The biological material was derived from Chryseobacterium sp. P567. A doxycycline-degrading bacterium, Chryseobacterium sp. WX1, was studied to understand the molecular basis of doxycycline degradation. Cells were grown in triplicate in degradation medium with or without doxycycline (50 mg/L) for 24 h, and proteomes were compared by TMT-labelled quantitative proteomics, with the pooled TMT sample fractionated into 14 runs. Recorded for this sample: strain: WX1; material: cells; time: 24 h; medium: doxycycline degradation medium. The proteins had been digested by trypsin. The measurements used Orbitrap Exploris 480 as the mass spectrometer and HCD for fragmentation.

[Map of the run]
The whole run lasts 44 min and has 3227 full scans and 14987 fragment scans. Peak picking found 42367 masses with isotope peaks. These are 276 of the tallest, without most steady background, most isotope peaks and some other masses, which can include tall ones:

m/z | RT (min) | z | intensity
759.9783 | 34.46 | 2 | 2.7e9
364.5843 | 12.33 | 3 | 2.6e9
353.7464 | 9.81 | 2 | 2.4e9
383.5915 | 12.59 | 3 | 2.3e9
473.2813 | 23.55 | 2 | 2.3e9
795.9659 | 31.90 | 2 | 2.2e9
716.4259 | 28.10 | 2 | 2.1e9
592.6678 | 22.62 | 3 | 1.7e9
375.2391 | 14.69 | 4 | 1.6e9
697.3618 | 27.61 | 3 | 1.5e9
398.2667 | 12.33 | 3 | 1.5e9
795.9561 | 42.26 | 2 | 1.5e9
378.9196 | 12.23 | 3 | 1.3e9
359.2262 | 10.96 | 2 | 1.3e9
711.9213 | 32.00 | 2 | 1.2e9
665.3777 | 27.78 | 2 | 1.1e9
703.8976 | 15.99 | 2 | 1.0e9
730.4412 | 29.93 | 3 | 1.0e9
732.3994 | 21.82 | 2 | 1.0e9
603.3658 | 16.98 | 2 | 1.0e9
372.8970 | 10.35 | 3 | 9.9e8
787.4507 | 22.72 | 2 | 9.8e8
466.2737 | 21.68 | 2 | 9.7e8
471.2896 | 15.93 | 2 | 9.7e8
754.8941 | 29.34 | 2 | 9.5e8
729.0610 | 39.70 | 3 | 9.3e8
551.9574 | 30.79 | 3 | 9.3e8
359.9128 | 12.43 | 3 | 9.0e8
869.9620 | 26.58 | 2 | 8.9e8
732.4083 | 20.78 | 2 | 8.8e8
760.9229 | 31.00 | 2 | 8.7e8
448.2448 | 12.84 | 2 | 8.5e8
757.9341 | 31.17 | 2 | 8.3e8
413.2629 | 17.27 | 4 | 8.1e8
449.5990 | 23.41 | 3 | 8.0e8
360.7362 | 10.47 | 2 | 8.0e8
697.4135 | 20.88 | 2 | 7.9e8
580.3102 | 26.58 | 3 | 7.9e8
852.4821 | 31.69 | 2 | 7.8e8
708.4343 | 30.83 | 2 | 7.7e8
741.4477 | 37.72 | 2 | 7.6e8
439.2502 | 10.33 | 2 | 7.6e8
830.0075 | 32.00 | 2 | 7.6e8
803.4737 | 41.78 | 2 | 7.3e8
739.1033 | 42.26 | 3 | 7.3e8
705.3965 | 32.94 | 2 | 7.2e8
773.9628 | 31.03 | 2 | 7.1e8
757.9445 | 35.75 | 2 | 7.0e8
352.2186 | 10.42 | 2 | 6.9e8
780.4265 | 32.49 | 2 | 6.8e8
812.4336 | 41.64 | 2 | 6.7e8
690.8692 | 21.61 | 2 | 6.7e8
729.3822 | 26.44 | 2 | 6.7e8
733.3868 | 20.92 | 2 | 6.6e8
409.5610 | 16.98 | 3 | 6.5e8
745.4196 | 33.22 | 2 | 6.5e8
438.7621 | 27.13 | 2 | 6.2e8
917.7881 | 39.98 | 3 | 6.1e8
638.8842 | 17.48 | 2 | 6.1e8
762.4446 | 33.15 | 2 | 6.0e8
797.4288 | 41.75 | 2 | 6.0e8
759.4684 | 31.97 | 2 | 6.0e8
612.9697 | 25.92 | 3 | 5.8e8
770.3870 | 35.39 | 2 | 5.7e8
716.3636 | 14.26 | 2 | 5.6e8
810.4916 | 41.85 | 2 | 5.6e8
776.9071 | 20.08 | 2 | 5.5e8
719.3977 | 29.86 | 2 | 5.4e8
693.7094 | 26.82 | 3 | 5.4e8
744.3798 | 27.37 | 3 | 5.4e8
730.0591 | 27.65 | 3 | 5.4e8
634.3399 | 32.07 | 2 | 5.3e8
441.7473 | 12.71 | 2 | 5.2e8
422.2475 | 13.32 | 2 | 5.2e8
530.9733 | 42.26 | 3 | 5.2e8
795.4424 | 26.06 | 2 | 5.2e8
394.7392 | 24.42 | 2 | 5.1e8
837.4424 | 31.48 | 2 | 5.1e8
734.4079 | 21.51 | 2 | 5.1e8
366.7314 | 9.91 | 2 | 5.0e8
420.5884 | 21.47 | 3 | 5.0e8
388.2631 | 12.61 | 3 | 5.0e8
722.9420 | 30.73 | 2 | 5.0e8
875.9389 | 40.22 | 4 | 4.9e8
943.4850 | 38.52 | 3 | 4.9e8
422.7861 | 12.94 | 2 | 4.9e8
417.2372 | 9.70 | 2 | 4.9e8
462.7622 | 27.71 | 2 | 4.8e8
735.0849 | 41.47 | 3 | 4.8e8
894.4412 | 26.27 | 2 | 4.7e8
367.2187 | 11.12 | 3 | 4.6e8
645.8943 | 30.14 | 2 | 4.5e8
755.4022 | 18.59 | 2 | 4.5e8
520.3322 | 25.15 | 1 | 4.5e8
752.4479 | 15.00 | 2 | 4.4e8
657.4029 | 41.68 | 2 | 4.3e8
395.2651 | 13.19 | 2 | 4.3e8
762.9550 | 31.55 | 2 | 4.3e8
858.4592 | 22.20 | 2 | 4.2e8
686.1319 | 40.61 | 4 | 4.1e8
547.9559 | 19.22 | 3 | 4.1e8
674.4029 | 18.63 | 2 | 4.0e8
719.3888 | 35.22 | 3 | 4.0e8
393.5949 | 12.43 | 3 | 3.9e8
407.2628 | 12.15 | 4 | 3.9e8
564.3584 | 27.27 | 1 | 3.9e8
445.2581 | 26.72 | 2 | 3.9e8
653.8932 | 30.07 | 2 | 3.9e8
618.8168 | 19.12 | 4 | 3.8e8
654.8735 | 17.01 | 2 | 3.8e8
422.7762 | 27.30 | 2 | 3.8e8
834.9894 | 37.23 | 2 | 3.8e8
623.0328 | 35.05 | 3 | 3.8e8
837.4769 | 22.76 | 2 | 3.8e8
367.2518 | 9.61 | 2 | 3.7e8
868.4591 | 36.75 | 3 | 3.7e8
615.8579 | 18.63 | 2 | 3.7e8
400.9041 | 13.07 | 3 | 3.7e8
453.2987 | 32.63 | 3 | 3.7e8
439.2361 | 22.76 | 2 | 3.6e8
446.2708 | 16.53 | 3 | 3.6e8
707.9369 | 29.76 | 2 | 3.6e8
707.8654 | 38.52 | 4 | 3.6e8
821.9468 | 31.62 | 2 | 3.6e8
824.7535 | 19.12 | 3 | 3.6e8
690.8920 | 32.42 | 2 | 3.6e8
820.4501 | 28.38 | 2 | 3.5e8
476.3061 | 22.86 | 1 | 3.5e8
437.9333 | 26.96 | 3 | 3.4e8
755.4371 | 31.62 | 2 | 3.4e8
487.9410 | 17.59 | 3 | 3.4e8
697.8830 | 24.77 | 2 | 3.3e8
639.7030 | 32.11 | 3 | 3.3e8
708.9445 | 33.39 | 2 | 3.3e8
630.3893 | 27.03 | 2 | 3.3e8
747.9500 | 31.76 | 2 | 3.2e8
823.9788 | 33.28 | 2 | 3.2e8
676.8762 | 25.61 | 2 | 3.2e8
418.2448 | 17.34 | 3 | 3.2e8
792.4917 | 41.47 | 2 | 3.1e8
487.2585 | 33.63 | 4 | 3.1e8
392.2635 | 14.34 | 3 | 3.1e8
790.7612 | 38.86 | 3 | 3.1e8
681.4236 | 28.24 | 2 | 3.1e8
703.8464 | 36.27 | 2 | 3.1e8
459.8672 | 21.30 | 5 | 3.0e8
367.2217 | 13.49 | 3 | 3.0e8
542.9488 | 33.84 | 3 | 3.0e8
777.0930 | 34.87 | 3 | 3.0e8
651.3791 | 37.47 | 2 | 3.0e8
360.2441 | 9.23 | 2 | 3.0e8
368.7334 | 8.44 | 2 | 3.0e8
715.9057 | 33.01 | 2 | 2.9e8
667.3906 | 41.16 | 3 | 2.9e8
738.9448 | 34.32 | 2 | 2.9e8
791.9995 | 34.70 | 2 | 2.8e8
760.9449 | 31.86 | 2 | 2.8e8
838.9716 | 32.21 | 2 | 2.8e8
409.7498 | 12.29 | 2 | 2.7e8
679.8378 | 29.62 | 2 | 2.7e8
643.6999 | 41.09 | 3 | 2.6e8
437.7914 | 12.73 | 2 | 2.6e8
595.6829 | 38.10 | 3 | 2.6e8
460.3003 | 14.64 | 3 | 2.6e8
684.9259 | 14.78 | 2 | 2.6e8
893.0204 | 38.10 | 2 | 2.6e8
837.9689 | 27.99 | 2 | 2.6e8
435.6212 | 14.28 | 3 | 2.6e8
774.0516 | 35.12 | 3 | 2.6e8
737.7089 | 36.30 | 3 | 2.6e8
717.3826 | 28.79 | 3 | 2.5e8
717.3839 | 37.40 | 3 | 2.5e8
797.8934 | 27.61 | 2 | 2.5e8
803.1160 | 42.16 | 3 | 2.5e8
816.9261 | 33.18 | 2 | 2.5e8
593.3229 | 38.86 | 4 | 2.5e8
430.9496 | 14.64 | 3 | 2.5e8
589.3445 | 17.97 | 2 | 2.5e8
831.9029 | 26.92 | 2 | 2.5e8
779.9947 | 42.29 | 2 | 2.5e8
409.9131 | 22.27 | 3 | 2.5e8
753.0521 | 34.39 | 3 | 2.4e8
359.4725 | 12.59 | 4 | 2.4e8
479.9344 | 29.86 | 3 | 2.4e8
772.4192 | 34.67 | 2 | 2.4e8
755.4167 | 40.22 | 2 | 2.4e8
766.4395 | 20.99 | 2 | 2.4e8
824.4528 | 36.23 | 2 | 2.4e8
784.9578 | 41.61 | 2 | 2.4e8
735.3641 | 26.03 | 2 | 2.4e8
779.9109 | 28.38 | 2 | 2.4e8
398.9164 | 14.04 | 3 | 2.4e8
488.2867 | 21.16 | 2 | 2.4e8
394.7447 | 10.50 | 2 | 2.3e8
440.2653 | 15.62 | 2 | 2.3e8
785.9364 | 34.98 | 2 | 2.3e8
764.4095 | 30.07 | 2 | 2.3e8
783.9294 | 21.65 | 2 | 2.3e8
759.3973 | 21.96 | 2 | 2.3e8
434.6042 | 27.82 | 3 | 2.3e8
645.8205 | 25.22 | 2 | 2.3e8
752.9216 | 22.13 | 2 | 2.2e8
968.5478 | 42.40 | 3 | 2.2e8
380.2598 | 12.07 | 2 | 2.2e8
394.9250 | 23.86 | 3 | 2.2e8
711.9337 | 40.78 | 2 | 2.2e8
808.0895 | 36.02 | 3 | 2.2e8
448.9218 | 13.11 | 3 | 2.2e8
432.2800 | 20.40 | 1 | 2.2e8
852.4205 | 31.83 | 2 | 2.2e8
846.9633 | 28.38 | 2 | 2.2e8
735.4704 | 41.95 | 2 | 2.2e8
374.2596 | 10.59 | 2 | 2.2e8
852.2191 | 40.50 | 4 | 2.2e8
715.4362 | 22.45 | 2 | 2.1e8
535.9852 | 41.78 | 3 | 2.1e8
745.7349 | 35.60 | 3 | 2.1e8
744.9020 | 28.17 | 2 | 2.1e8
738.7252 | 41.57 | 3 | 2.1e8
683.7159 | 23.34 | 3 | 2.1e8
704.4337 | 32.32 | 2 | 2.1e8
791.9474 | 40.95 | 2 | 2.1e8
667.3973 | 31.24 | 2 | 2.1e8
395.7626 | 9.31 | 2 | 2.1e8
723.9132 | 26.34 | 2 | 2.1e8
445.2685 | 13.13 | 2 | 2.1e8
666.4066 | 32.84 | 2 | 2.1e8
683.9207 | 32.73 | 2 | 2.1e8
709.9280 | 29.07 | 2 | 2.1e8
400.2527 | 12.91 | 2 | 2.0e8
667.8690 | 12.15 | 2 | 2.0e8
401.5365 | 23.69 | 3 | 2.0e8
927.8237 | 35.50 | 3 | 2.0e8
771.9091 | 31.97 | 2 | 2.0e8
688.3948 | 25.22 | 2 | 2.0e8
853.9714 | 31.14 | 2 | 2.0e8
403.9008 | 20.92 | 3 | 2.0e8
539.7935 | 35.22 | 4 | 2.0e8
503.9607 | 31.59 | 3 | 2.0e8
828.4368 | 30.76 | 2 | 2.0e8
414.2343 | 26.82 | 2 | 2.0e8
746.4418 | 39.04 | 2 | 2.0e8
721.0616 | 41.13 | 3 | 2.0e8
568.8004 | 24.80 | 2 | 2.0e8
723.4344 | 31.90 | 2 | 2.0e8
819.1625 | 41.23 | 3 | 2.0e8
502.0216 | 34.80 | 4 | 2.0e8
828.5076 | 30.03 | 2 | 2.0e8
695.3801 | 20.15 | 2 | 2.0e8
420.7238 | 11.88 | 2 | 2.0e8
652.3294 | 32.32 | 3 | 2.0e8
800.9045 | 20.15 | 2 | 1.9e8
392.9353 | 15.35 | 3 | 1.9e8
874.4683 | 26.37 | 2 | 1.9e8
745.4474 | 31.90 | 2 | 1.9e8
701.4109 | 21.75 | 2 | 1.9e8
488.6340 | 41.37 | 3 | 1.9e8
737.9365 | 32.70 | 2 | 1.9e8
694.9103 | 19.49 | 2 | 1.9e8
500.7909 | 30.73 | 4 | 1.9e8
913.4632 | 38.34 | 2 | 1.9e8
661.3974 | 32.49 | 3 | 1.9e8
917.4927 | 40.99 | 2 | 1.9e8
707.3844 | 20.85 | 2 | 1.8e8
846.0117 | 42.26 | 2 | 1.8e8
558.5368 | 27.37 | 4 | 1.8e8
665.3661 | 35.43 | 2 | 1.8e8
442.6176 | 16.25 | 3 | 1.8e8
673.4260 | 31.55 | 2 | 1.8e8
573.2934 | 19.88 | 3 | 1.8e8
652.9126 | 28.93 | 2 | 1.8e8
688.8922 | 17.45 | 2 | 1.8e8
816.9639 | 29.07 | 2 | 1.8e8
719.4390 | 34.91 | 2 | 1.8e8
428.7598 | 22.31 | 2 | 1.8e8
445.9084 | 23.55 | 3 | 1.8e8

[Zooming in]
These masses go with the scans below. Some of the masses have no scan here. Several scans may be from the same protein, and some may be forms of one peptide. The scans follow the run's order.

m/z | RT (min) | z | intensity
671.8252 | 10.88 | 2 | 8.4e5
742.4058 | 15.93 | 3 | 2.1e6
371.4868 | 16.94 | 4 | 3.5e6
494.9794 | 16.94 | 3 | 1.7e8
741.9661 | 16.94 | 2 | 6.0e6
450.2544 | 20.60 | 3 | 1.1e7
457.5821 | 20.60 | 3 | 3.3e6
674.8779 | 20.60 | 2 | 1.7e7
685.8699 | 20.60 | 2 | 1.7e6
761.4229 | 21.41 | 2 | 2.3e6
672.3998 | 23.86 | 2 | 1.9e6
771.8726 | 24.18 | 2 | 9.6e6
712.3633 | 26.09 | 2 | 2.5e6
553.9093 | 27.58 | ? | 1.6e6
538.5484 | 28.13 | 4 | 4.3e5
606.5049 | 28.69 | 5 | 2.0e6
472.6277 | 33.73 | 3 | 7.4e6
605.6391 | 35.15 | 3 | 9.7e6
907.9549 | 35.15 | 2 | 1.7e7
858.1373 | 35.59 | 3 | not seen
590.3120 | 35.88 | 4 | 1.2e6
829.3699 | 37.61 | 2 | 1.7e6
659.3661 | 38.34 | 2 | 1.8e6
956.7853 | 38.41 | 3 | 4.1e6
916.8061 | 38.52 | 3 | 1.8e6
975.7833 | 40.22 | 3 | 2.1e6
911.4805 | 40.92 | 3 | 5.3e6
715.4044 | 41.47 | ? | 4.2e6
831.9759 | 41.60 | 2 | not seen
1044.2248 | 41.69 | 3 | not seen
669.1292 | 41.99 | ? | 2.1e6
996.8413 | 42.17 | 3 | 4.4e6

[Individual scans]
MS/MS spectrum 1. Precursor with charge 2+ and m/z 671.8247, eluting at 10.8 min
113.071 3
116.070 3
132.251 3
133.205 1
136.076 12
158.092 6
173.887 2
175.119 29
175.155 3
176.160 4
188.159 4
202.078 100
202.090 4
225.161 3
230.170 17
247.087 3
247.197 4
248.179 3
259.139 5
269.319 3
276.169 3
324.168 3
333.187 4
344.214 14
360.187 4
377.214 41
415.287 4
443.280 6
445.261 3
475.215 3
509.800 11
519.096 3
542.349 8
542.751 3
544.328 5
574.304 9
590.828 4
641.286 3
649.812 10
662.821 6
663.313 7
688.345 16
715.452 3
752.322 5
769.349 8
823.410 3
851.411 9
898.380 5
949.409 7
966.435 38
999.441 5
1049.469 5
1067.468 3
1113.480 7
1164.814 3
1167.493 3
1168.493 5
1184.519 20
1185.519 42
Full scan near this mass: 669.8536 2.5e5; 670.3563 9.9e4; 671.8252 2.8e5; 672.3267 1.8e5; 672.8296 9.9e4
Potential peptides:
  (+229.16)-NTENYDTTR - firm
Source protein: Endonuclease (EU348_06530, A0A411DKG4, Chryseobacterium indologenes)
Fragment matches: y1 (175.12); y2 (276.17); y3 (377.21); y6 (769.35); y8 (999.44); b1 (344.21); b2 (445.26); b3 (574.30); b4 (688.35); b5 (851.41); b6 (966.44); y1-NH3 (158.09); y2-NH3 (259.14); y3-NH3 (360.19); y4-NH3 (475.22); y6-NH3 (752.32); b6-NH3 (949.41); b7-H2O (1049.47); a5 (823.41); precursor-H2O(2+) (662.82); precursor-NH3(2+) (663.31); Imm-Y (136.08); tag ion (230.17)

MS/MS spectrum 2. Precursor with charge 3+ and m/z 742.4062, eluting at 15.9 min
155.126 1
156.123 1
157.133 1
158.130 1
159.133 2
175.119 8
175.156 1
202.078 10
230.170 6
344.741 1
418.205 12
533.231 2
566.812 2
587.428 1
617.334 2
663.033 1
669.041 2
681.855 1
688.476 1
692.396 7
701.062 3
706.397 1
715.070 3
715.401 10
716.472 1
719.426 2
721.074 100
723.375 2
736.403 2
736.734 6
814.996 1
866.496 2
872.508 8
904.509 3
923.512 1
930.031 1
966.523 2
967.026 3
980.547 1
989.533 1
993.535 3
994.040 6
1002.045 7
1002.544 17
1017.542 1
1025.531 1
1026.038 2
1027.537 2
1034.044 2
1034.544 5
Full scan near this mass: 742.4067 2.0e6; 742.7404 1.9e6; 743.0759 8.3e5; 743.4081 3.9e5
Potential peptides:
  (+229.16)-K(+229.16)EM(+15.99)ETLK(+229.16)EDNER - firm
Source protein: ATP synthase subunit b (atpF, A0A1Z3W0T9, Chryseobacterium indologenes)
Fragment matches: y1 (175.12); y3 (418.21); y4 (533.23); y7(2+) (566.81); y8(2+) (617.33); y9(2+) (681.86); b1 (587.43); b2 (716.47); b9(2+) (904.51); b11-NH3(2+) (1017.54); a2 (688.48); precursor-CH4SO(3+) (721.07); precursor-H2O(3+) (736.40); precursor-NH3(3+) (736.73); tag ion (230.17)

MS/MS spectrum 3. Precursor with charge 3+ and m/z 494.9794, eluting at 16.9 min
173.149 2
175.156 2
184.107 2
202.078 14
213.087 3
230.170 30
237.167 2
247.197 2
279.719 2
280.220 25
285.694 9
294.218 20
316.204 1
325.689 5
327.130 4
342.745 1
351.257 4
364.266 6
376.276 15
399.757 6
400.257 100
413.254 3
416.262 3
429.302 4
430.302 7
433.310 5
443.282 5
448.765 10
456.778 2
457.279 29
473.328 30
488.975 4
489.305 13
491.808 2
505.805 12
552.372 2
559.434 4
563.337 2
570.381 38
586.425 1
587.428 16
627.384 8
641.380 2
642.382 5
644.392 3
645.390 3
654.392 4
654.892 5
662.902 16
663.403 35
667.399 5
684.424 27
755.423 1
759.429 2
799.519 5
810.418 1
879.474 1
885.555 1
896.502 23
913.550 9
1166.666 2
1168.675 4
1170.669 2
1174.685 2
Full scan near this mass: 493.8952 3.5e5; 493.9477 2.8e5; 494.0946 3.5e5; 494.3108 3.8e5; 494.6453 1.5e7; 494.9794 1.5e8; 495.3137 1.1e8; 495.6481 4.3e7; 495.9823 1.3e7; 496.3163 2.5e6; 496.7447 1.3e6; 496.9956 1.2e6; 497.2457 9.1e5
Potential peptides:
  (+229.16)-K(+229.16)PDNPPK(+229.16) - firm
Source protein: Lipocalin-like domain-containing protein (EU348_02635, A0A411DIG0, Chryseobacterium indologenes)
Fragment matches: y1 (376.28); y2 (473.33); y2(2+) (237.17); y3 (570.38); y3(2+) (285.69); y4 (684.42); y6 (896.50); b1 (587.43); b1(2+) (294.22); b2(2+) (342.75); b3(2+) (400.26); b4 (913.55); b4(2+) (457.28); b5(2+) (505.81); y3-H2O (552.37); y4-NH3 (667.40); y6-NH3 (879.47); b4-NH3(2+) (448.77); a1 (559.43); a4 (885.56); precursor-H2O(3+) (488.98); precursor-NH3(3+) (489.31); PD internal (213.09); PDN internal (327.13); tag ion (230.17)

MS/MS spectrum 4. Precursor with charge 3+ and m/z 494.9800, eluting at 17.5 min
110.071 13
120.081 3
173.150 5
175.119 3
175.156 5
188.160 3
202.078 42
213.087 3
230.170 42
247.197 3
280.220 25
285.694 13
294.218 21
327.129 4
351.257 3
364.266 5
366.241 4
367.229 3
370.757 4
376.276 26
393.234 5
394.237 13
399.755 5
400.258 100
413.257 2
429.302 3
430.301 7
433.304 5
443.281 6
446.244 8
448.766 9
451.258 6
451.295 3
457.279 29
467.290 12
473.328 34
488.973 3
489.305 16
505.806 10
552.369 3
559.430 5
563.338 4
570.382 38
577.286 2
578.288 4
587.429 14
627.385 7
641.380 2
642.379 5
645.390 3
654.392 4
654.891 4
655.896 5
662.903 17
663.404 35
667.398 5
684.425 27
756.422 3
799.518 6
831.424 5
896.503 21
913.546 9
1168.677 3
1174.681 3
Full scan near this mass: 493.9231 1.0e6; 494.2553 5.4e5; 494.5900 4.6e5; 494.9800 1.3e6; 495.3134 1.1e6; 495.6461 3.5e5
Same precursor as scan 3. Recurring here: scan 3's b4(2+), b5(2+), y1, y2, y3, y3(2+), y4 and y6.
Potential peptides:
  (+229.16)-K(+229.16)PDNPPK(+229.16) - firm
Source protein: Lipocalin-like domain-containing protein (EU348_02635, A0A411DIG0, Chryseobacterium indologenes)
Fragment matches: y1 (376.28); y2 (473.33); y3 (570.38); y3(2+) (285.69); y4 (684.43); y6 (896.50); b1 (587.43); b1(2+) (294.22); b3(2+) (400.26); b4 (913.55); b4(2+) (457.28); b5(2+) (505.81); y3-H2O (552.37); y4-NH3 (667.40); b4-NH3(2+) (448.77); a1 (559.43); precursor-H2O(3+) (488.97); precursor-NH3(3+) (489.31); PD internal (213.09); PDN internal (327.13); tag ion (230.17)

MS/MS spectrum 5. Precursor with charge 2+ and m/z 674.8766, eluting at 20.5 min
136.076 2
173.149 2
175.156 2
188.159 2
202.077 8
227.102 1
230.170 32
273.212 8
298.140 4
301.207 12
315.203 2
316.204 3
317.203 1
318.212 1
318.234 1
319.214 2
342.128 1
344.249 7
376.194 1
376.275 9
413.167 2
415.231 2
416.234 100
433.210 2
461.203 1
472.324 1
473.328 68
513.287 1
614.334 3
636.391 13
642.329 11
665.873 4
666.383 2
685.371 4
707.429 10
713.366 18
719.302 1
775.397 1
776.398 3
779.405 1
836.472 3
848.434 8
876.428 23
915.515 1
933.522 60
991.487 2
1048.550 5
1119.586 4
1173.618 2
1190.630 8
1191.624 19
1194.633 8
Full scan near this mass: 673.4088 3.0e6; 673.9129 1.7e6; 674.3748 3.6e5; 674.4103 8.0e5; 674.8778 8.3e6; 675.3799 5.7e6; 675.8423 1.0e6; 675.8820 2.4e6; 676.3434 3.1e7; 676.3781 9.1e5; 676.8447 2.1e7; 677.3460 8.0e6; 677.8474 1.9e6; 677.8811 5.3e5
Potential peptides:
  (+229.16)-ADPEAYPK(+229.16) - firm
Source protein: Thioredoxin family protein (EU348_06585, A0A411DKH4, Chryseobacterium indologenes)
Fragment matches: y1 (376.28); y2 (473.33); y3 (636.39); y4 (707.43); y5 (836.47); y6 (933.52); y7 (1048.55); b1 (301.21); b2 (416.23); b3 (513.29); b4 (642.33); b5 (713.37); b6 (876.43); y6-H2O (915.52); a1 (273.21); a4 (614.33); a5 (685.37); a6 (848.43); precursor-H2O(2+) (665.87); PE internal (227.10); PEA internal (298.14); DPE internal (342.13); DPEA internal (413.17); PEAY internal (461.20); Imm-Y (136.08); tag ion (230.17)

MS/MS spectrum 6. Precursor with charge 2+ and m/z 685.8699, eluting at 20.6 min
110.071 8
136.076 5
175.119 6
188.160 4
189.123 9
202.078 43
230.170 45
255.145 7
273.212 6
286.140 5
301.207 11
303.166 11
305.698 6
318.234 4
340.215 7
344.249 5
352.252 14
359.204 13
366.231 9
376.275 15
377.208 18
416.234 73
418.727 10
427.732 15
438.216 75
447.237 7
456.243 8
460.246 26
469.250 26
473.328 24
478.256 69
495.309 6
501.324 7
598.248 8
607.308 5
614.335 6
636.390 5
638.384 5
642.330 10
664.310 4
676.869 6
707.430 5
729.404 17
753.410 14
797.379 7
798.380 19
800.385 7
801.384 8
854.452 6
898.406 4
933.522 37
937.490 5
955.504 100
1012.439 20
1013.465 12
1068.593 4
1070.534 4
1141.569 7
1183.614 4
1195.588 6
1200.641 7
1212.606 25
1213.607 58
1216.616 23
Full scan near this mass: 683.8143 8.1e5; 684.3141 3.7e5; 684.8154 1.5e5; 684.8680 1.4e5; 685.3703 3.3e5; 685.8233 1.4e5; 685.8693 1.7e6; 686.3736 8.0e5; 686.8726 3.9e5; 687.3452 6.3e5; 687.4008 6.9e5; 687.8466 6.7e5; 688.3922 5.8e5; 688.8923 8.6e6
Compared with scan 5, the neutral mass is about 21.99 Da heavier. Shared peaks include that scan's b1, b2, y1, y2, y3 and y4. Shifted by that mass: scan 5's b4 to 664.31, b6 to 898.41, y6 to 955.50, y7 to 1070.53.
Potential peptides:
  (+229.16)-ADPEAYPK(+229.16) plus a sodium ion in place of a proton (+21.982 Da), site not determined - good
Source protein: Thioredoxin family protein (EU348_06585, A0A411DKH4, Chryseobacterium indologenes)
Fragment matches: y1 (376.28); y2 (473.33); y3 (636.39); y4 (707.43); y6 (955.50); y6(2+) (478.26); y7 (1070.53); b1 (301.21); b2 (416.23); b4 (664.31); b6 (898.41); y6-H2O (937.49); y6-H2O(2+) (469.25); a1 (273.21); precursor-H2O(2+) (676.87); Imm-Y (136.08); tag ion (230.17)

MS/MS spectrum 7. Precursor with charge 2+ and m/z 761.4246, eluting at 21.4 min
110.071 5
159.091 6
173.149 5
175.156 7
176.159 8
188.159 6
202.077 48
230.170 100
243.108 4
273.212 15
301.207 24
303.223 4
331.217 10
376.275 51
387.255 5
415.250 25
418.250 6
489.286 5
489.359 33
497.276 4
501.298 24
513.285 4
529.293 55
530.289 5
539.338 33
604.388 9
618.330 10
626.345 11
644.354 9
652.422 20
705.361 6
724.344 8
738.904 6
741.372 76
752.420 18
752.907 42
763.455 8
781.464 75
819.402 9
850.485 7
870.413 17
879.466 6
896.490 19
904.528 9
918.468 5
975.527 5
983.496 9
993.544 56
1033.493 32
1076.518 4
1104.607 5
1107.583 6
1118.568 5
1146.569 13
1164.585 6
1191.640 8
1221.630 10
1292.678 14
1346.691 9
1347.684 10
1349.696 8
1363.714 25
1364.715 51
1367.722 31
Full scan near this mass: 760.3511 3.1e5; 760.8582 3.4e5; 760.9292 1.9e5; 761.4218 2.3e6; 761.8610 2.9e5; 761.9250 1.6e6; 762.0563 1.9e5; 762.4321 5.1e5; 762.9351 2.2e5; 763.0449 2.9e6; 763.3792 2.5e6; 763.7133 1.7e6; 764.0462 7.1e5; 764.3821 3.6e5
Potential peptides:
  (+229.16)-TSAESNVDLK(+229.16) - good
Source protein: Carboxypeptidase regulatory-like domain-containing protein (EU348_19340, A0A411DS73, Chryseobacterium indologenes)
Fragment matches: y1 (376.28); y2 (489.36); y3 (604.39); y6 (904.53); y8 (1104.61); y9 (1191.64); b1 (331.22); b2 (418.25); b3 (489.29); b4 (618.33); b5 (705.36); b6 (819.40); b7 (918.47); b8 (1033.49); b9 (1146.57); a1 (303.22); precursor-H2O(2+) (752.42); precursor-NH3(2+) (752.91); tag ion (230.17)

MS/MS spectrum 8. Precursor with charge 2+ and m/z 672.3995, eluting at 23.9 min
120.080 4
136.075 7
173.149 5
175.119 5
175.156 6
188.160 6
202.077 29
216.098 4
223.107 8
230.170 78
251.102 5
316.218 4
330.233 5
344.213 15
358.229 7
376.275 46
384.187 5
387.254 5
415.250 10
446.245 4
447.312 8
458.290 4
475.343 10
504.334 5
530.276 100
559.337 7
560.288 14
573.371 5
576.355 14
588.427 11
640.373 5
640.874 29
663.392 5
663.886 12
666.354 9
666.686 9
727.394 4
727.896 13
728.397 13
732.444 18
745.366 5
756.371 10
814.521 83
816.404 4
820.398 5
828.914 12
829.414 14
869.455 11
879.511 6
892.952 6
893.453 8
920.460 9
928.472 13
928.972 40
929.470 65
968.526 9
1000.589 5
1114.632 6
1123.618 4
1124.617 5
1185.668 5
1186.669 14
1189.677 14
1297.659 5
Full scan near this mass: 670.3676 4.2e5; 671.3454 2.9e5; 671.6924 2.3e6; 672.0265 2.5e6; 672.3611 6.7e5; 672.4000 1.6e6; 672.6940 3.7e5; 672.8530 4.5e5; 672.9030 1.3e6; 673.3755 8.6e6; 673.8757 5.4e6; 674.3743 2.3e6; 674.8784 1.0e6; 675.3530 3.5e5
Potential peptides:
  (+229.16)-NADPELVK(+229.16) - fair
Source protein: Lumazine-binding (EU348_03680, A0A411DJ76, Chryseobacterium indologenes), if the peptide is right
Fragment matches: y1 (376.28); y2 (475.34); y3 (588.43); y5 (814.52); y7 (1000.59); b1 (344.21); b2 (415.25); b3 (530.28); b5 (756.37); b6 (869.46); b7 (968.53); a1 (316.22); a2 (387.25); precursor-H2O(2+) (663.39); precursor-NH3(2+) (663.89); tag ion (230.17)

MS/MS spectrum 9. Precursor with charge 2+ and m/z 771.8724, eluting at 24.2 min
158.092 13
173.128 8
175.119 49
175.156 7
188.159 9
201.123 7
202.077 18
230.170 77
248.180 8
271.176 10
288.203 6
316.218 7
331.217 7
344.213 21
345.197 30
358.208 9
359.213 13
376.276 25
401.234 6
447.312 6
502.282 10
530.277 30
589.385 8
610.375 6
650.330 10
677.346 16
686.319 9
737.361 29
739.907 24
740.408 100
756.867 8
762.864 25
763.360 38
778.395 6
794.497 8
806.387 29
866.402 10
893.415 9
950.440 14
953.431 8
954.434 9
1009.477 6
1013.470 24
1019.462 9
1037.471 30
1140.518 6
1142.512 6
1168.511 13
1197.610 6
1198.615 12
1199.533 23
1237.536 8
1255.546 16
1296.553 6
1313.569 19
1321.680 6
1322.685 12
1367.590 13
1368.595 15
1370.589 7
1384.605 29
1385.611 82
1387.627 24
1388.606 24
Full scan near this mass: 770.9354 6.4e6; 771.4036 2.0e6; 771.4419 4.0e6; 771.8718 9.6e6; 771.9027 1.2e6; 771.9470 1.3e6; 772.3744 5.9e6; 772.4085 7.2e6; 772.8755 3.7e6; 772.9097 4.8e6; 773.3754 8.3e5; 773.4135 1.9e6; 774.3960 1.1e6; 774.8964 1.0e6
Potential peptides:
  (+229.16)-NGEFESGSMSLR - firm
Source protein: Glutamine--tRNA ligase (EU348_03950, A0A411DJ36, Chryseobacterium indologenes)
Fragment matches: y1 (175.12); y2 (288.20); y6 (650.33); y7 (737.36); y8 (866.40); y9 (1013.47); y10 (1142.51); y11 (1199.53); b1 (344.21); b2 (401.23); b3 (530.28); b4 (677.35); b5 (806.39); b6 (893.42); b7 (950.44); b8 (1037.47); b9 (1168.51); b10 (1255.55); y1-NH3 (158.09); y2-NH3 (271.18); y3-NH3 (358.21); b8-H2O (1019.46); b10-H2O (1237.54); a1 (316.22); a3 (502.28); a5 (778.40); a8 (1009.48); a9 (1140.52); precursor-H2O(2+) (762.86); precursor-NH3(2+) (763.36); SL-CO internal (173.13); SL internal (201.12); tag ion (230.17)

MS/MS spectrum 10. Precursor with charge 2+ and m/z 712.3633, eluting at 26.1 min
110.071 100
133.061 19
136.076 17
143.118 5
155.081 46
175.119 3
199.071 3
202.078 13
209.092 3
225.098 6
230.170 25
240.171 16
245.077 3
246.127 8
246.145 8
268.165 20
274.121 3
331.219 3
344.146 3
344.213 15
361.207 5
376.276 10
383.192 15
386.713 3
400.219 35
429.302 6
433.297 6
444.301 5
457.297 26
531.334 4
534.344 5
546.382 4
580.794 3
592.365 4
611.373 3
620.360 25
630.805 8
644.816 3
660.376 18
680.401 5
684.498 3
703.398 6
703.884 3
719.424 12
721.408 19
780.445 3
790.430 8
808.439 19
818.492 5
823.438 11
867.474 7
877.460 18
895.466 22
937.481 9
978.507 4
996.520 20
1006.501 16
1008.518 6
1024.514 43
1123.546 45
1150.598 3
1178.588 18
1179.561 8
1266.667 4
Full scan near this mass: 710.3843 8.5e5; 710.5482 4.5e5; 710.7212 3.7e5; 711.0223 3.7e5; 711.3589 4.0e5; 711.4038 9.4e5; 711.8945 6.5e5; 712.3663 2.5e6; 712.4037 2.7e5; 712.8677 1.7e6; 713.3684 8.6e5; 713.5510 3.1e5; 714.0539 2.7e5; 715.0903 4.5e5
Potential peptides: unassigned

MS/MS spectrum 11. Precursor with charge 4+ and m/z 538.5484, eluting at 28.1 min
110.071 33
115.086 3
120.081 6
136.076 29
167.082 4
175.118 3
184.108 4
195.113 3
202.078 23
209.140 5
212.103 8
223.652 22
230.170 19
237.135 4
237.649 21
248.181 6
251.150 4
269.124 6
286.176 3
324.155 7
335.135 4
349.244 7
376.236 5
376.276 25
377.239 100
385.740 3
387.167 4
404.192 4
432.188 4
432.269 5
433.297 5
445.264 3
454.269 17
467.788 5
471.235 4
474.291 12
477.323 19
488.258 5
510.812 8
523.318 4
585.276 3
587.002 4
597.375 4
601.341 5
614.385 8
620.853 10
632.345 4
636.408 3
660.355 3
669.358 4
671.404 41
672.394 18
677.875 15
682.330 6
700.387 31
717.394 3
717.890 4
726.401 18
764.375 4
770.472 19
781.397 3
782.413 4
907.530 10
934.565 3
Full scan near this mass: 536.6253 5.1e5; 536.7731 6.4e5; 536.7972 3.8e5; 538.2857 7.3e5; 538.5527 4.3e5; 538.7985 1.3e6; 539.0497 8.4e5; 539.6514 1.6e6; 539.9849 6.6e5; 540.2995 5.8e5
Potential peptides:
  (+229.16)-FPPEPNGYLHVGHTK(+229.16) - firm
Source protein: Glutamine--tRNA ligase (EU348_03950, A0A411DJ36, Chryseobacterium indologenes)
Fragment matches: y1 (376.28); y2 (477.32); y3 (614.39); y4 (671.40); y5 (770.47); y5(2+) (385.74); y6 (907.53); y6(2+) (454.27); y7(2+) (510.81); y9(2+) (620.85); y10(2+) (677.88); y11(2+) (726.40); b1 (377.24); b2 (474.29); b4 (700.39); y6-H2O(2+) (445.26); y10-NH3(2+) (669.36); y11-H2O(2+) (717.39); y11-NH3(2+) (717.89); y12-NH3(2+) (782.41); a1 (349.24); a4 (672.39); PN-CO internal (184.11); PP internal (195.11); HV-CO internal (209.14); PN internal (212.10); HV internal (237.14); LH internal (251.15); PNG internal (269.12); PPE internal (324.16); NGY internal (335.14); PNGY internal (432.19); GYLH internal (471.24); PNGYLH internal (682.33); Imm-H (110.07); Imm-F (120.08); Imm-Y (136.08); tag ion (230.17)

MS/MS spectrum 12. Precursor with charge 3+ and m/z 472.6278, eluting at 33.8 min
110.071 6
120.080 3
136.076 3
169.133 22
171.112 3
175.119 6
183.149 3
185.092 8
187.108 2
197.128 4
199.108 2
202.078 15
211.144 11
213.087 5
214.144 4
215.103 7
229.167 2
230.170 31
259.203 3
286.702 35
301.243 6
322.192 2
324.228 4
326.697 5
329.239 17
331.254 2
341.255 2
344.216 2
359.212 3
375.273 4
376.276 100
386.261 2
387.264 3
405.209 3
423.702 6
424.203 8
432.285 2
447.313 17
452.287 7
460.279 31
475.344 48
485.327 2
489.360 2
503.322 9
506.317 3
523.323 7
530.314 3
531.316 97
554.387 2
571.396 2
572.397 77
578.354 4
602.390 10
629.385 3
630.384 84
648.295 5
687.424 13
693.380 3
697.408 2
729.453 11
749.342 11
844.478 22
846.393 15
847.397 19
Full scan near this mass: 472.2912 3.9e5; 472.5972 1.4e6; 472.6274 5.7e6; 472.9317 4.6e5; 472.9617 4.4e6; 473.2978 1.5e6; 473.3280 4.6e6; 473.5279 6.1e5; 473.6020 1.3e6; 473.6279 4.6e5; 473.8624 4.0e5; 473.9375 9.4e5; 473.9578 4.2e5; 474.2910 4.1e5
Potential peptides:
  (+229.16)-VMAVVDPVK(+229.16) - firm
Source protein: Glutamine--tRNA ligase (EU348_03950, A0A411DJ36, Chryseobacterium indologenes)
Fragment matches: y1 (376.28); y2 (475.34); y3 (572.40); y3(2+) (286.70); y4 (687.42); y4(2+) (344.22); b1 (329.24); b2 (460.28); b3 (531.32); b4 (630.38); b5 (729.45); b6 (844.48); y3-H2O (554.39); a1 (301.24); a2 (432.29); a3 (503.32); a4 (602.39); PV-CO internal (169.13); AV internal (171.11); DP-CO internal (185.09); VD-CO internal (187.11); PV internal (197.13); DP internal (213.09); VD internal (215.10); tag ion (230.17)

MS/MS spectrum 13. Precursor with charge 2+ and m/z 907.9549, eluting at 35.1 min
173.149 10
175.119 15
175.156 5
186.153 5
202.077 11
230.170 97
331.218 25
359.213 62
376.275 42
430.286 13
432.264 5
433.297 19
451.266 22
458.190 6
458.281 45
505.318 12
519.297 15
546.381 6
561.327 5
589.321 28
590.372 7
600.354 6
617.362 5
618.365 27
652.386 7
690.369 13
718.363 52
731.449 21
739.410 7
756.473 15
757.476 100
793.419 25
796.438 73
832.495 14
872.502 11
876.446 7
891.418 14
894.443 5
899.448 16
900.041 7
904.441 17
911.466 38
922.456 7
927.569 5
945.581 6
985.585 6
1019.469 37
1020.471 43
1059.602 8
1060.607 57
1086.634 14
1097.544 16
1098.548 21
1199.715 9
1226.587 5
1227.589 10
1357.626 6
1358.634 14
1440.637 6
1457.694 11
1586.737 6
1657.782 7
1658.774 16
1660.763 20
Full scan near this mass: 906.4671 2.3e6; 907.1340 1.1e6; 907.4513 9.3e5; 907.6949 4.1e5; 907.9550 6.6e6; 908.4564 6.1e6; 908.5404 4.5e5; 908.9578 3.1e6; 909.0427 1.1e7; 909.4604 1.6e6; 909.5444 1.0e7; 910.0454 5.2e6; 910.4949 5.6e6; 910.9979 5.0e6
Potential peptides:
  (+229.16)-EVMEWN(+0.98)GSFEK(+229.16) - firm
Source protein: a variant or close relative of SRPBCC domain-containing protein (EG352_05905, A0A1Z3W1V2, Chryseobacterium indologenes)
Fragment matches: y1 (376.28); y2 (505.32); y3 (652.39); y4 (739.41); y5 (796.44); y6 (911.47); y7 (1097.54); y8 (1226.59); y9 (1357.63); b1 (359.21); b2 (458.28); b3 (589.32); b4 (718.36); b5 (904.44); b6 (1019.47); y6-NH3 (894.44); a1 (331.22); a2 (430.29); a3 (561.33); a4 (690.37); a5 (876.45); precursor-NH3(2+) (899.45); tag ion (230.17); b6 M+1 (1020.47); y7 M+1 (1098.55)

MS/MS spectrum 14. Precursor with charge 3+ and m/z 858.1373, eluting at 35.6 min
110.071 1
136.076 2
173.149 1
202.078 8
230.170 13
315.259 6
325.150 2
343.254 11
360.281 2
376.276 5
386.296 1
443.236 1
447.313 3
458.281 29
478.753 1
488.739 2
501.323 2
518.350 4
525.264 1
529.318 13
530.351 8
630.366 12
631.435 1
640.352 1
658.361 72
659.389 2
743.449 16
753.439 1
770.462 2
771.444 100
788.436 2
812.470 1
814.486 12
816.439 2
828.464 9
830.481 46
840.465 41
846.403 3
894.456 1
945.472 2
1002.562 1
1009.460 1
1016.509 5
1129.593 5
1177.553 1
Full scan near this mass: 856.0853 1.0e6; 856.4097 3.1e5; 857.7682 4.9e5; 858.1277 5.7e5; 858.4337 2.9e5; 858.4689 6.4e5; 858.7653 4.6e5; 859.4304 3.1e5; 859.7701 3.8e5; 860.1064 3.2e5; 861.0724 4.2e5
Potential peptides:
  (+229.16)-ITDDDGVAIPSASVTIEEPGK(+229.16) - good
Source protein: Carboxypeptidase regulatory-like domain-containing protein (EU348_19340, A0A411DS73, Chryseobacterium indologenes)
Fragment matches: y1 (376.28); y3 (530.35); y4 (659.39); y5 (788.44); y7 (1002.56); b1 (343.25); b6 (846.40); b7 (945.47); b8 (1016.51); b9 (1129.59); a1 (315.26); tag ion (230.17)

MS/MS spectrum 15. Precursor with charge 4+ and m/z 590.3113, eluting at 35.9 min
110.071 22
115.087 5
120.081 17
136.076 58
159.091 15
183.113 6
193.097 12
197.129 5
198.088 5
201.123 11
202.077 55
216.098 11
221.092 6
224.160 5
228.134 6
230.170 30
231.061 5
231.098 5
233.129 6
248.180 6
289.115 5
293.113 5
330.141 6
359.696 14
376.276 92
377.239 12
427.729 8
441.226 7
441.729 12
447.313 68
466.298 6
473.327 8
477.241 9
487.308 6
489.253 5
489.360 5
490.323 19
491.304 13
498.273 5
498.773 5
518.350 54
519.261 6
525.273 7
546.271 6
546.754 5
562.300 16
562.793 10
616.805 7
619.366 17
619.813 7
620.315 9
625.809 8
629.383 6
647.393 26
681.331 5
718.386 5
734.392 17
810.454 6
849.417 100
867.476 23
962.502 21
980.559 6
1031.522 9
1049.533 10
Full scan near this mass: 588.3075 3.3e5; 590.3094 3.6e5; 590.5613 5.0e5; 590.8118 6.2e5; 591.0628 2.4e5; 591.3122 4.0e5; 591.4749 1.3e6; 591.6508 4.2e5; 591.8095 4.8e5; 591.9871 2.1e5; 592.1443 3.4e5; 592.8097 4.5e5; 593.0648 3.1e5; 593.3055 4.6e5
Potential peptides:
  (+229.16)-FIEDDLSNSQIGYEAAK(+229.16) - firm
Source protein: Ketoacyl-ACP synthase III (EG352_22590, A0AAD1DXJ1, Chryseobacterium indologenes)
Fragment matches: y1 (376.28); y2 (447.31); y2(2+) (224.16); y3 (518.35); y4 (647.39); y5 (810.45); y6 (867.48); y7 (980.56); b1 (377.24); b2 (490.32); b3 (619.37); b4 (734.39); b5 (849.42); b6 (962.50); b7 (1049.53); y4-H2O (629.38); b7-H2O (1031.52); LS-H2O internal (183.11); GY-CO internal (193.10); SQ-H2O internal (198.09); LS internal (201.12); SQ internal (216.10); GY internal (221.09); DD internal (231.06); SNS internal (289.12); YE internal (293.11); NSQ internal (330.14); Imm-F (120.08); Imm-Y (136.08); tag ion (230.17)

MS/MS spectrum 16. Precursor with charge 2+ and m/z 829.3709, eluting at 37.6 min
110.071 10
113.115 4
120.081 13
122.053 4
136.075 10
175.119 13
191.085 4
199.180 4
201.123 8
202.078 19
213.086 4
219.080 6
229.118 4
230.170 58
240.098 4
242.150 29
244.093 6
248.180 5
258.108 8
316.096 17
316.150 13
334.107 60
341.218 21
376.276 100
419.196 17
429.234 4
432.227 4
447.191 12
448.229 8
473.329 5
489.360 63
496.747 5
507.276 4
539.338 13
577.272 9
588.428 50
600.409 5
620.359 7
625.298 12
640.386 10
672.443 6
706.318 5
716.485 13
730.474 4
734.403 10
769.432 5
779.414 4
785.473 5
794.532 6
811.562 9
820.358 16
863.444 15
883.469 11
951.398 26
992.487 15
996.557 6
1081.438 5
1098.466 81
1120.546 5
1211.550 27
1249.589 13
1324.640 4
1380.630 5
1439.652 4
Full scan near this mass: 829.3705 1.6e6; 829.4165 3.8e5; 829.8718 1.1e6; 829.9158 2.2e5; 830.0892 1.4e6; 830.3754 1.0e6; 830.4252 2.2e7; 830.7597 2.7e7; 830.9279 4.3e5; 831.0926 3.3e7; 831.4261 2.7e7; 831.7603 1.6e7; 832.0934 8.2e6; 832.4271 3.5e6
Potential peptides:
  MSDLIFMNEESWR - firm
Source protein: L-serine dehydratase (EU348_16180, A0A411DQN2, Chryseobacterium indologenes)
Fragment matches: y1 (175.12); y3 (448.23); y4 (577.27); y5 (706.32); y6 (820.36); y7 (951.40); y8 (1098.47); y9 (1211.55); y10 (1324.64); y11 (1439.65); b2 (219.08); b3 (334.11); b4 (447.19); y8-NH3 (1081.44); b3-H2O (316.10); a2 (191.09); a4 (419.20); SDL internal (316.15); SDLI internal (429.23); Imm-F (120.08)

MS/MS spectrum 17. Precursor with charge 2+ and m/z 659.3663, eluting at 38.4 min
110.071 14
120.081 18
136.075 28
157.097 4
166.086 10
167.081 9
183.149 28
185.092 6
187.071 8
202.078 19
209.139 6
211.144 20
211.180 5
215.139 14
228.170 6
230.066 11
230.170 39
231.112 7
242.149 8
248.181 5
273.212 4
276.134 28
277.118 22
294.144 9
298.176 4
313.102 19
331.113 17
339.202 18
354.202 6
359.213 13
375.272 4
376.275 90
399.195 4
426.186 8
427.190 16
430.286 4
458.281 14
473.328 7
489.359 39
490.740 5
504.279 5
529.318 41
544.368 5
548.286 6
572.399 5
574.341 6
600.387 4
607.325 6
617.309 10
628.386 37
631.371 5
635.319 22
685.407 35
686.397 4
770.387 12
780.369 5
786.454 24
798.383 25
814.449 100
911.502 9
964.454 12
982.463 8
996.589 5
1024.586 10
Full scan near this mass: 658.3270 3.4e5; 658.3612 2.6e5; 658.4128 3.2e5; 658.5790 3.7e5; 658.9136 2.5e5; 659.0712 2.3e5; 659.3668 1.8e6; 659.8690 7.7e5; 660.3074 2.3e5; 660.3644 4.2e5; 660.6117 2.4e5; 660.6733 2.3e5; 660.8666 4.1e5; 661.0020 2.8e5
Potential peptides:
  (+229.16)-EVAVGEPLQF - firm
Source protein: Glutamine--tRNA ligase (EU348_03950, A0A411DJ36, Chryseobacterium indologenes)
Fragment matches: y1 (166.09); y2 (294.14); y4 (504.28); b1 (359.21); b2 (458.28); b3 (529.32); b4 (628.39); b5 (685.41); b6 (814.45); b7 (911.50); b8 (1024.59); y2-H2O (276.13); y2-NH3 (277.12); a2 (430.29); a4 (600.39); a6 (786.45); a8 (996.59); PLQ internal (339.20); Imm-F (120.08); tag ion (230.17)

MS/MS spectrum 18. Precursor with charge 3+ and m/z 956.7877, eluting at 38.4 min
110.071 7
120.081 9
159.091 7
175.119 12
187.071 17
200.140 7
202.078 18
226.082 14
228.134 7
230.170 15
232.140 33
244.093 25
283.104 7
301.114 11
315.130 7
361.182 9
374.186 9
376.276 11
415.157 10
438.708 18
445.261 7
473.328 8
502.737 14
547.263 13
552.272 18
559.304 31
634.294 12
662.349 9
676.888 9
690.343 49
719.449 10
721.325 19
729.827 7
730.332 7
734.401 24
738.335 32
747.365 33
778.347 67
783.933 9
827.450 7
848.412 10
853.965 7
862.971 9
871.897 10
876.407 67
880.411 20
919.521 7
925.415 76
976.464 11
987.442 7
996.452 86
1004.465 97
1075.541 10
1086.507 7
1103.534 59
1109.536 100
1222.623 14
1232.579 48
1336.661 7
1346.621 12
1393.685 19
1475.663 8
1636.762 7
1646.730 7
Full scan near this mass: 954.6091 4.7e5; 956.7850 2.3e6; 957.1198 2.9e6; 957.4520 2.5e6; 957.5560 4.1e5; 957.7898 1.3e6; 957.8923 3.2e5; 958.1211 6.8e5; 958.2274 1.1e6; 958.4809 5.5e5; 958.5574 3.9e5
Potential peptides:
  (+229.16)-TNNMGEQVENEGNILAFGSSWEGR - firm
Source protein: Carboxypeptidase regulatory-like domain-containing protein (EU348_19340, A0A411DS73, Chryseobacterium indologenes)
Fragment matches: y1 (175.12); y2 (232.14); y3 (361.18); y4 (547.26); y5 (634.29); y6 (721.33); y7 (778.35); y8 (925.42); y9 (996.45); y10 (1109.54); y11 (1222.62); y12 (1336.66); y13 (1393.69); y15 (1636.76); b2 (445.26); b3 (559.30); b4 (690.34); b5 (747.37); b6 (876.41); b7 (1004.47); b8 (1103.53); b9 (1232.58); b10 (1346.62); b11 (1475.66); b13 (1646.73); b5-NH3 (730.33); b7-NH3 (987.44); b8-NH3 (1086.51); a4 (662.35); a6 (848.41); a8 (1075.54); GE internal (187.07); QV-CO internal (200.14); EN-H2O internal (226.08); QV internal (228.13); EN internal (244.09); NEG-H2O internal (283.10); NEG internal (301.11); GEQ internal (315.13); NEGN internal (415.16); Imm-F (120.08); Imm-W (159.09); tag ion (230.17)

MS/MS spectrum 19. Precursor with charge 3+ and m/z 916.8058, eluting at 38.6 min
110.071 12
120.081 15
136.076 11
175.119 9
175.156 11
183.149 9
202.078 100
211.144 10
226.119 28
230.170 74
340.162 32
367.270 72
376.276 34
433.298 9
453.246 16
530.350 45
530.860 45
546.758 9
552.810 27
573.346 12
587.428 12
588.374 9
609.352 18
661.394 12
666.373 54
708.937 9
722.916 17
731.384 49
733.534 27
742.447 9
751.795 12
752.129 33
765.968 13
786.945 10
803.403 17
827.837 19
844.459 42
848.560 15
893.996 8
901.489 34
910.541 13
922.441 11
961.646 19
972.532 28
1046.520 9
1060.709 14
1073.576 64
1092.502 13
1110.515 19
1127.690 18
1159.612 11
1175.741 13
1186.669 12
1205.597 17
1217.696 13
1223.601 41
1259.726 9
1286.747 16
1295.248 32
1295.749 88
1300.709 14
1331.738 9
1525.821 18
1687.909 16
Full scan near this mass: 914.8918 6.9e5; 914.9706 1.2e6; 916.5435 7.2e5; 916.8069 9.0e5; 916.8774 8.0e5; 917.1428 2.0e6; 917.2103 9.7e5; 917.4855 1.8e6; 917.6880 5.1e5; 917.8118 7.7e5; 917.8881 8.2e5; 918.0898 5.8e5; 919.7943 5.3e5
Potential peptides:
  (+229.16)-TIEM(+15.99)SDTSLPQNITAGLPAAMVSR - firm
Source protein: Efflux transporter outer membrane subunit (EU348_06055, A0A411DKA8, Chryseobacterium indologenes)
Fragment matches: y1 (175.12); y7 (731.38); y8 (844.46); y9 (901.49); y10 (972.53); y11 (1073.58); y12 (1186.67); y13 (1300.71); y15 (1525.82); b3 (573.35); b6 (922.44); b8 (1110.52); b9 (1223.60); b8-CH4SO (1046.52); b8-H2O (1092.50); b9-CH4SO (1159.61); b9-H2O (1205.60); PQN internal (340.16); LPQN internal (453.25); tag ion (230.17)

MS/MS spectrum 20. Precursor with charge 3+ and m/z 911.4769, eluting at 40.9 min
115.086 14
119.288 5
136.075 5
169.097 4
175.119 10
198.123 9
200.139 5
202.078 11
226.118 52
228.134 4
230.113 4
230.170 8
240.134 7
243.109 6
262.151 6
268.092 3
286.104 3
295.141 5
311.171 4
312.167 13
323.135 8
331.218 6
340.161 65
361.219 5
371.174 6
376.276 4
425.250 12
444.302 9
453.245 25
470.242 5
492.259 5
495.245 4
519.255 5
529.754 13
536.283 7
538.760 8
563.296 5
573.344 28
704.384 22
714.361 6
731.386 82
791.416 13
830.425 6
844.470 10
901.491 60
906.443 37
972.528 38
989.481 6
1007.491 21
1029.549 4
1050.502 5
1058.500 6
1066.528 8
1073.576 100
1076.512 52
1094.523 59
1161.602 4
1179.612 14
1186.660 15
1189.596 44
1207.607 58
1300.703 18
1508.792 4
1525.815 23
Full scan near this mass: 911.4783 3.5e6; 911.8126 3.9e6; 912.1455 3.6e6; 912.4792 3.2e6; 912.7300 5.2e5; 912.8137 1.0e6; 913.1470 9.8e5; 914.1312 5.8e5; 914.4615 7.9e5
Compared with scan 19, the neutral mass is about 15.99 Da lighter. The peaks in common include scan 19's y7, y8, y9, y10, y11, y12, y13 and y15. Moved by the same mass: that scan's b6 to 906.44, b8 to 1094.52, b9 to 1207.61.
Potential peptides:
  (+229.16)-TIEMSDTSLPQNITAGLPAAMVSR - firm
Source protein: Efflux transporter outer membrane subunit (EU348_06055, A0A411DKA8, Chryseobacterium indologenes)
Fragment matches: y1 (175.12); y2 (262.15); y3 (361.22); y4 (492.26); y5 (563.30); y7 (731.39); y8 (844.47); y9 (901.49); y10 (972.53); y11 (1073.58); y12 (1186.66); y13 (1300.70); y15 (1525.82); b1 (331.22); b2 (444.30); b3 (573.34); b4 (704.38); b5 (791.42); b6 (906.44); b7 (1007.49); b8 (1094.52); b9 (1207.61); y7-NH3 (714.36); y15-NH3 (1508.79); b7-H2O (989.48); b8-H2O (1076.51); b9-H2O (1189.60); a8 (1066.53); a9 (1179.61); PA internal (169.10); PQ-CO internal (198.12); NI-CO internal (200.14); PQ internal (226.12); NI internal (228.13); TAG internal (230.11); PAA internal (240.13); QN internal (243.11); PQN internal (340.16); PAAM internal (371.17); LPQN internal (453.25); PAAMV internal (470.24); tag ion (230.17)

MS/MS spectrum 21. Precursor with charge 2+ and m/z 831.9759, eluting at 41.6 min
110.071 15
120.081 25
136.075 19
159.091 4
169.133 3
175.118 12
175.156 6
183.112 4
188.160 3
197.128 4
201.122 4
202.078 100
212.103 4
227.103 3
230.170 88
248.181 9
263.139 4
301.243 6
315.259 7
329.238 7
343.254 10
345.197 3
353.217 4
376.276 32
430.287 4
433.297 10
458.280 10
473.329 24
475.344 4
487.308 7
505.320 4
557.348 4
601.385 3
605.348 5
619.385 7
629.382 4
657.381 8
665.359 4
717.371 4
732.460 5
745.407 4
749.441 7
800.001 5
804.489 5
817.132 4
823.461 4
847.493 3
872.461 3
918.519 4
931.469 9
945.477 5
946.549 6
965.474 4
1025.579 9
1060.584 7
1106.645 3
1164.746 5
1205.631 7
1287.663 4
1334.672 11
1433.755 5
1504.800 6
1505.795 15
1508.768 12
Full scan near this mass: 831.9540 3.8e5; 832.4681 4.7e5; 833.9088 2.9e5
Potential peptides:
  (+229.16)-LSWEADIWGK(+229.16) - good
Source protein: Efflux transporter outer membrane subunit (EU348_06055, A0A411DKA8, Chryseobacterium indologenes)
Fragment matches: y1 (376.28); y2 (433.30); y3 (619.39); y4 (732.46); y5 (847.49); y6 (918.52); b1 (343.25); b2 (430.29); b4 (745.41); b6 (931.47); b9 (1287.66); a1 (315.26); precursor-NH3(2+) (823.46); Imm-W (159.09); tag ion (230.17)

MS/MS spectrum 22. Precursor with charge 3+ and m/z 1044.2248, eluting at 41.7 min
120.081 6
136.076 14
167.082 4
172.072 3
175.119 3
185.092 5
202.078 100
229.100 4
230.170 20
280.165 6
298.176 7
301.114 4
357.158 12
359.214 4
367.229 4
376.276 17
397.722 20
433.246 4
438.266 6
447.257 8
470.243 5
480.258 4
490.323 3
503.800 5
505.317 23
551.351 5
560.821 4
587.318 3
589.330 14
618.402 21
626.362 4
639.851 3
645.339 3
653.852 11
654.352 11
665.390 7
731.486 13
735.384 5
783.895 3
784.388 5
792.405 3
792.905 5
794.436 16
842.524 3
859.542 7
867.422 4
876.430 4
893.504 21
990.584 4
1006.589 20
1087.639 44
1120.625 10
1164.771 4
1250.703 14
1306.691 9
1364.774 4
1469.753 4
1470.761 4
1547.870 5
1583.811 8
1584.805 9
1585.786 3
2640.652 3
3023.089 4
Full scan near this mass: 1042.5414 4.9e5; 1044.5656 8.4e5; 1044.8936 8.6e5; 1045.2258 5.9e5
Potential peptides:
  (+229.16)-HALNEVLNGEYNPSLYPMQLIEK(+229.16) - firm
Source protein: 6-phosphogluconolactonase (pgl, A0A411DHE2, Chryseobacterium indologenes)
Fragment matches: y1 (376.28); y2 (505.32); y3 (618.40); y4 (731.49); y5 (859.54); y6 (990.58); y7 (1087.64); y8 (1250.70); y11 (1547.87); b1 (367.23); b2 (438.27); b3 (551.35); b4 (665.39); b5 (794.44); b5(2+) (397.72); b6 (893.50); b6(2+) (447.26); b7 (1006.59); b7(2+) (503.80); b8 (1120.63); b8(2+) (560.82); b9(2+) (589.33); b10 (1306.69); b10(2+) (653.85); b11 (1469.75); b11(2+) (735.38); b12 (1583.81); b12(2+) (792.41); y5-NH3 (842.52); b10-NH3(2+) (645.34); b12-NH3(2+) (783.90); PS-H2O internal (167.08); NG internal (172.07); PS internal (185.09); PM internal (229.10); PSL-H2O internal (280.17); PSL internal (298.18); NGE internal (301.11); PMQ internal (357.16); PMQL internal (470.24); Imm-Y (136.08); tag ion (230.17); b10(2+) M+1 (654.35); b12(2+) M+1 (792.91); b11 M+1 (1470.76); b12 M+1 (1584.81)

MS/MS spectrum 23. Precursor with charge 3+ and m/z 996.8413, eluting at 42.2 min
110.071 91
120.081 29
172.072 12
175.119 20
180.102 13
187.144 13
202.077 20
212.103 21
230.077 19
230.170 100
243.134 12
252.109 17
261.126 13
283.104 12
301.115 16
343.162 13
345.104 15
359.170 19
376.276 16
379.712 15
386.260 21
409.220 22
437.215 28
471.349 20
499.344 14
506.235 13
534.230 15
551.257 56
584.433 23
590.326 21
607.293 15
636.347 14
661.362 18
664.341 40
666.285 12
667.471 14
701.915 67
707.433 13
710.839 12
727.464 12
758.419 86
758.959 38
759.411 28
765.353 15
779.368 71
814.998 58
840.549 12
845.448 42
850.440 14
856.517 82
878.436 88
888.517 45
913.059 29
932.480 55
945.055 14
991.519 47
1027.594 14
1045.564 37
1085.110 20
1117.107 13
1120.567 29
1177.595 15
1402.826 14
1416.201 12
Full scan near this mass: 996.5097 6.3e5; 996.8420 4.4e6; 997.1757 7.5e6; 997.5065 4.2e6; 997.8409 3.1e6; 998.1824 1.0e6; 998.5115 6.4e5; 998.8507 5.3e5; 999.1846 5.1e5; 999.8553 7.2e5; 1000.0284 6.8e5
Potential peptides:
  (+229.16)-FDDTNPEK(+229.16)EEQEFVDSIMK(+229.16) - tentative
Source protein: Glutamine--tRNA ligase (EU348_03950, A0A411DJ36, Chryseobacterium indologenes), if the peptide is right
Fragment matches: y1 (376.28); y4 (707.43); b3 (607.29); y8-H2O(2+) (590.33); Imm-F (120.08); tag ion (230.17)

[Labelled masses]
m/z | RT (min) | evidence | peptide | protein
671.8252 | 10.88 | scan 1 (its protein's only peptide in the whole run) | (+229.16)-NTENYDTTR | Endonuclease (A0A411DKG4) (rests on one peptide)
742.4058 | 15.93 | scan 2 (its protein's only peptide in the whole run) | (+229.16)-K(+229.16)EM(+15.99)ETLK(+229.16)EDNER | atpF (rests on one peptide)
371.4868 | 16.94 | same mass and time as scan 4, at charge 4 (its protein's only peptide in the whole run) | (+229.16)-K(+229.16)PDNPPK(+229.16) | Lipocalin-like domain-containing protein (A0A411DIG0) (rests on one peptide)
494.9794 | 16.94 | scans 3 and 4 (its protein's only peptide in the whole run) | (+229.16)-K(+229.16)PDNPPK(+229.16) | Lipocalin-like domain-containing protein (A0A411DIG0) (rests on one peptide)
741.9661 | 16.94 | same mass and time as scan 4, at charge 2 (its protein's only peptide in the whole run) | (+229.16)-K(+229.16)PDNPPK(+229.16) | Lipocalin-like domain-containing protein (A0A411DIG0) (rests on one peptide)
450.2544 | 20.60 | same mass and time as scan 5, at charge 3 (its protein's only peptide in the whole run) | (+229.16)-ADPEAYPK(+229.16) | Thioredoxin family protein (A0A411DKH4) (rests on one peptide)
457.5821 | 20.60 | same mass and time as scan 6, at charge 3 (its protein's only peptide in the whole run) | (+229.16)-ADPEAYPK(+229.16), carrying a sodium ion in place of a proton (+21.982 Da) at an undetermined site | Thioredoxin family protein (A0A411DKH4) (rests on one peptide)
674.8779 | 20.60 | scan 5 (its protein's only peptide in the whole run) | (+229.16)-ADPEAYPK(+229.16) | Thioredoxin family protein (A0A411DKH4) (rests on one peptide)
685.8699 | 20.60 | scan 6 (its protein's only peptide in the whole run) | (+229.16)-ADPEAYPK(+229.16) with a sodium ion in place of a proton (+21.982 Da); the site is not settled | Thioredoxin family protein (A0A411DKH4) (rests on one peptide)
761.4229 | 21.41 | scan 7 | (+229.16)-TSAESNVDLK(+229.16) | Carboxypeptidase regulatory-like domain-containing protein (A0A411DS73)
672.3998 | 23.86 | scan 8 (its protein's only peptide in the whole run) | (+229.16)-NADPELVK(+229.16) (uncertain) | Lumazine-binding (A0A411DJ76), if the peptide is right (rests on one peptide)
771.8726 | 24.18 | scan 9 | (+229.16)-NGEFESGSMSLR | Glutamine--tRNA ligase (A0A411DJ36)
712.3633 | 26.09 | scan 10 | no label | -
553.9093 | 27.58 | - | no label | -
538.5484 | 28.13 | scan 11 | (+229.16)-FPPEPNGYLHVGHTK(+229.16) | Glutamine--tRNA ligase (A0A411DJ36)
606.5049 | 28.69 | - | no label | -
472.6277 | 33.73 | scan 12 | (+229.16)-VMAVVDPVK(+229.16) | Glutamine--tRNA ligase (A0A411DJ36)
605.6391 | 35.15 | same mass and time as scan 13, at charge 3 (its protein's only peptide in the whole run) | (+229.16)-EVMEWN(+0.98)GSFEK(+229.16) | a variant or close relative of SRPBCC domain-containing protein (A0A1Z3W1V2) (rests on one peptide)
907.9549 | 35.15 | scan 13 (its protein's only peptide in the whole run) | (+229.16)-EVMEWN(+0.98)GSFEK(+229.16) | a variant or close relative of SRPBCC domain-containing protein (A0A1Z3W1V2) (rests on one peptide)
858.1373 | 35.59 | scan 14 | (+229.16)-ITDDDGVAIPSASVTIEEPGK(+229.16) | Carboxypeptidase regulatory-like domain-containing protein (A0A411DS73)
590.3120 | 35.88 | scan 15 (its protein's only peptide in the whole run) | (+229.16)-FIEDDLSNSQIGYEAAK(+229.16) | Ketoacyl-ACP synthase III (A0AAD1DXJ1) (rests on one peptide)
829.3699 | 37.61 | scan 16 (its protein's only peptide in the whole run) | MSDLIFMNEESWR | L-serine dehydratase (A0A411DQN2) (rests on one peptide)
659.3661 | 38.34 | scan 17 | (+229.16)-EVAVGEPLQF | Glutamine--tRNA ligase (A0A411DJ36)
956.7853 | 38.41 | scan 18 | (+229.16)-TNNMGEQVENEGNILAFGSSWEGR | Carboxypeptidase regulatory-like domain-containing protein (A0A411DS73)
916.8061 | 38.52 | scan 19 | (+229.16)-TIEM(+15.99)SDTSLPQNITAGLPAAMVSR | Efflux transporter outer membrane subunit (A0A411DKA8)
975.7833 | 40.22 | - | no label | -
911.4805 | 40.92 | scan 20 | (+229.16)-TIEMSDTSLPQNITAGLPAAMVSR | Efflux transporter outer membrane subunit (A0A411DKA8)
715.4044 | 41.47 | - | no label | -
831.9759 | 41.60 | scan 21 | (+229.16)-LSWEADIWGK(+229.16) | Efflux transporter outer membrane subunit (A0A411DKA8)
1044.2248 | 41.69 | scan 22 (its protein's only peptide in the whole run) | (+229.16)-HALNEVLNGEYNPSLYPMQLIEK(+229.16) | pgl (rests on one peptide)
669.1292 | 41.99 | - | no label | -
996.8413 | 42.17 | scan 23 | (+229.16)-FDDTNPEK(+229.16)EEQEFVDSIMK(+229.16) (uncertain) | Glutamine--tRNA ligase (A0A411DJ36), if the peptide is right

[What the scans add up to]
- Scans 7, 14 and 18: 3 peptides of Carboxypeptidase regulatory-like domain-containing protein (EU348_19340, A0A411DS73, Chryseobacterium indologenes). These scans cover residues 27-47, 67-76 and 264-287 of its 925 residues.
- Scans 9, 11, 12 and 17: 4 peptides of Glutamine--tRNA ligase (EU348_03950, A0A411DJ36, Chryseobacterium indologenes). These scans cover residues 32-46, 162-173, 344-352 and 516-525 of its 557 residues. Scan 23 may belong here too.
- Scans 19, 20 and 21: 2 peptides of Efflux transporter outer membrane subunit (EU348_06055, A0A411DKA8, Chryseobacterium indologenes). These scans cover residues 140-149 and 266-289 of its 470 residues.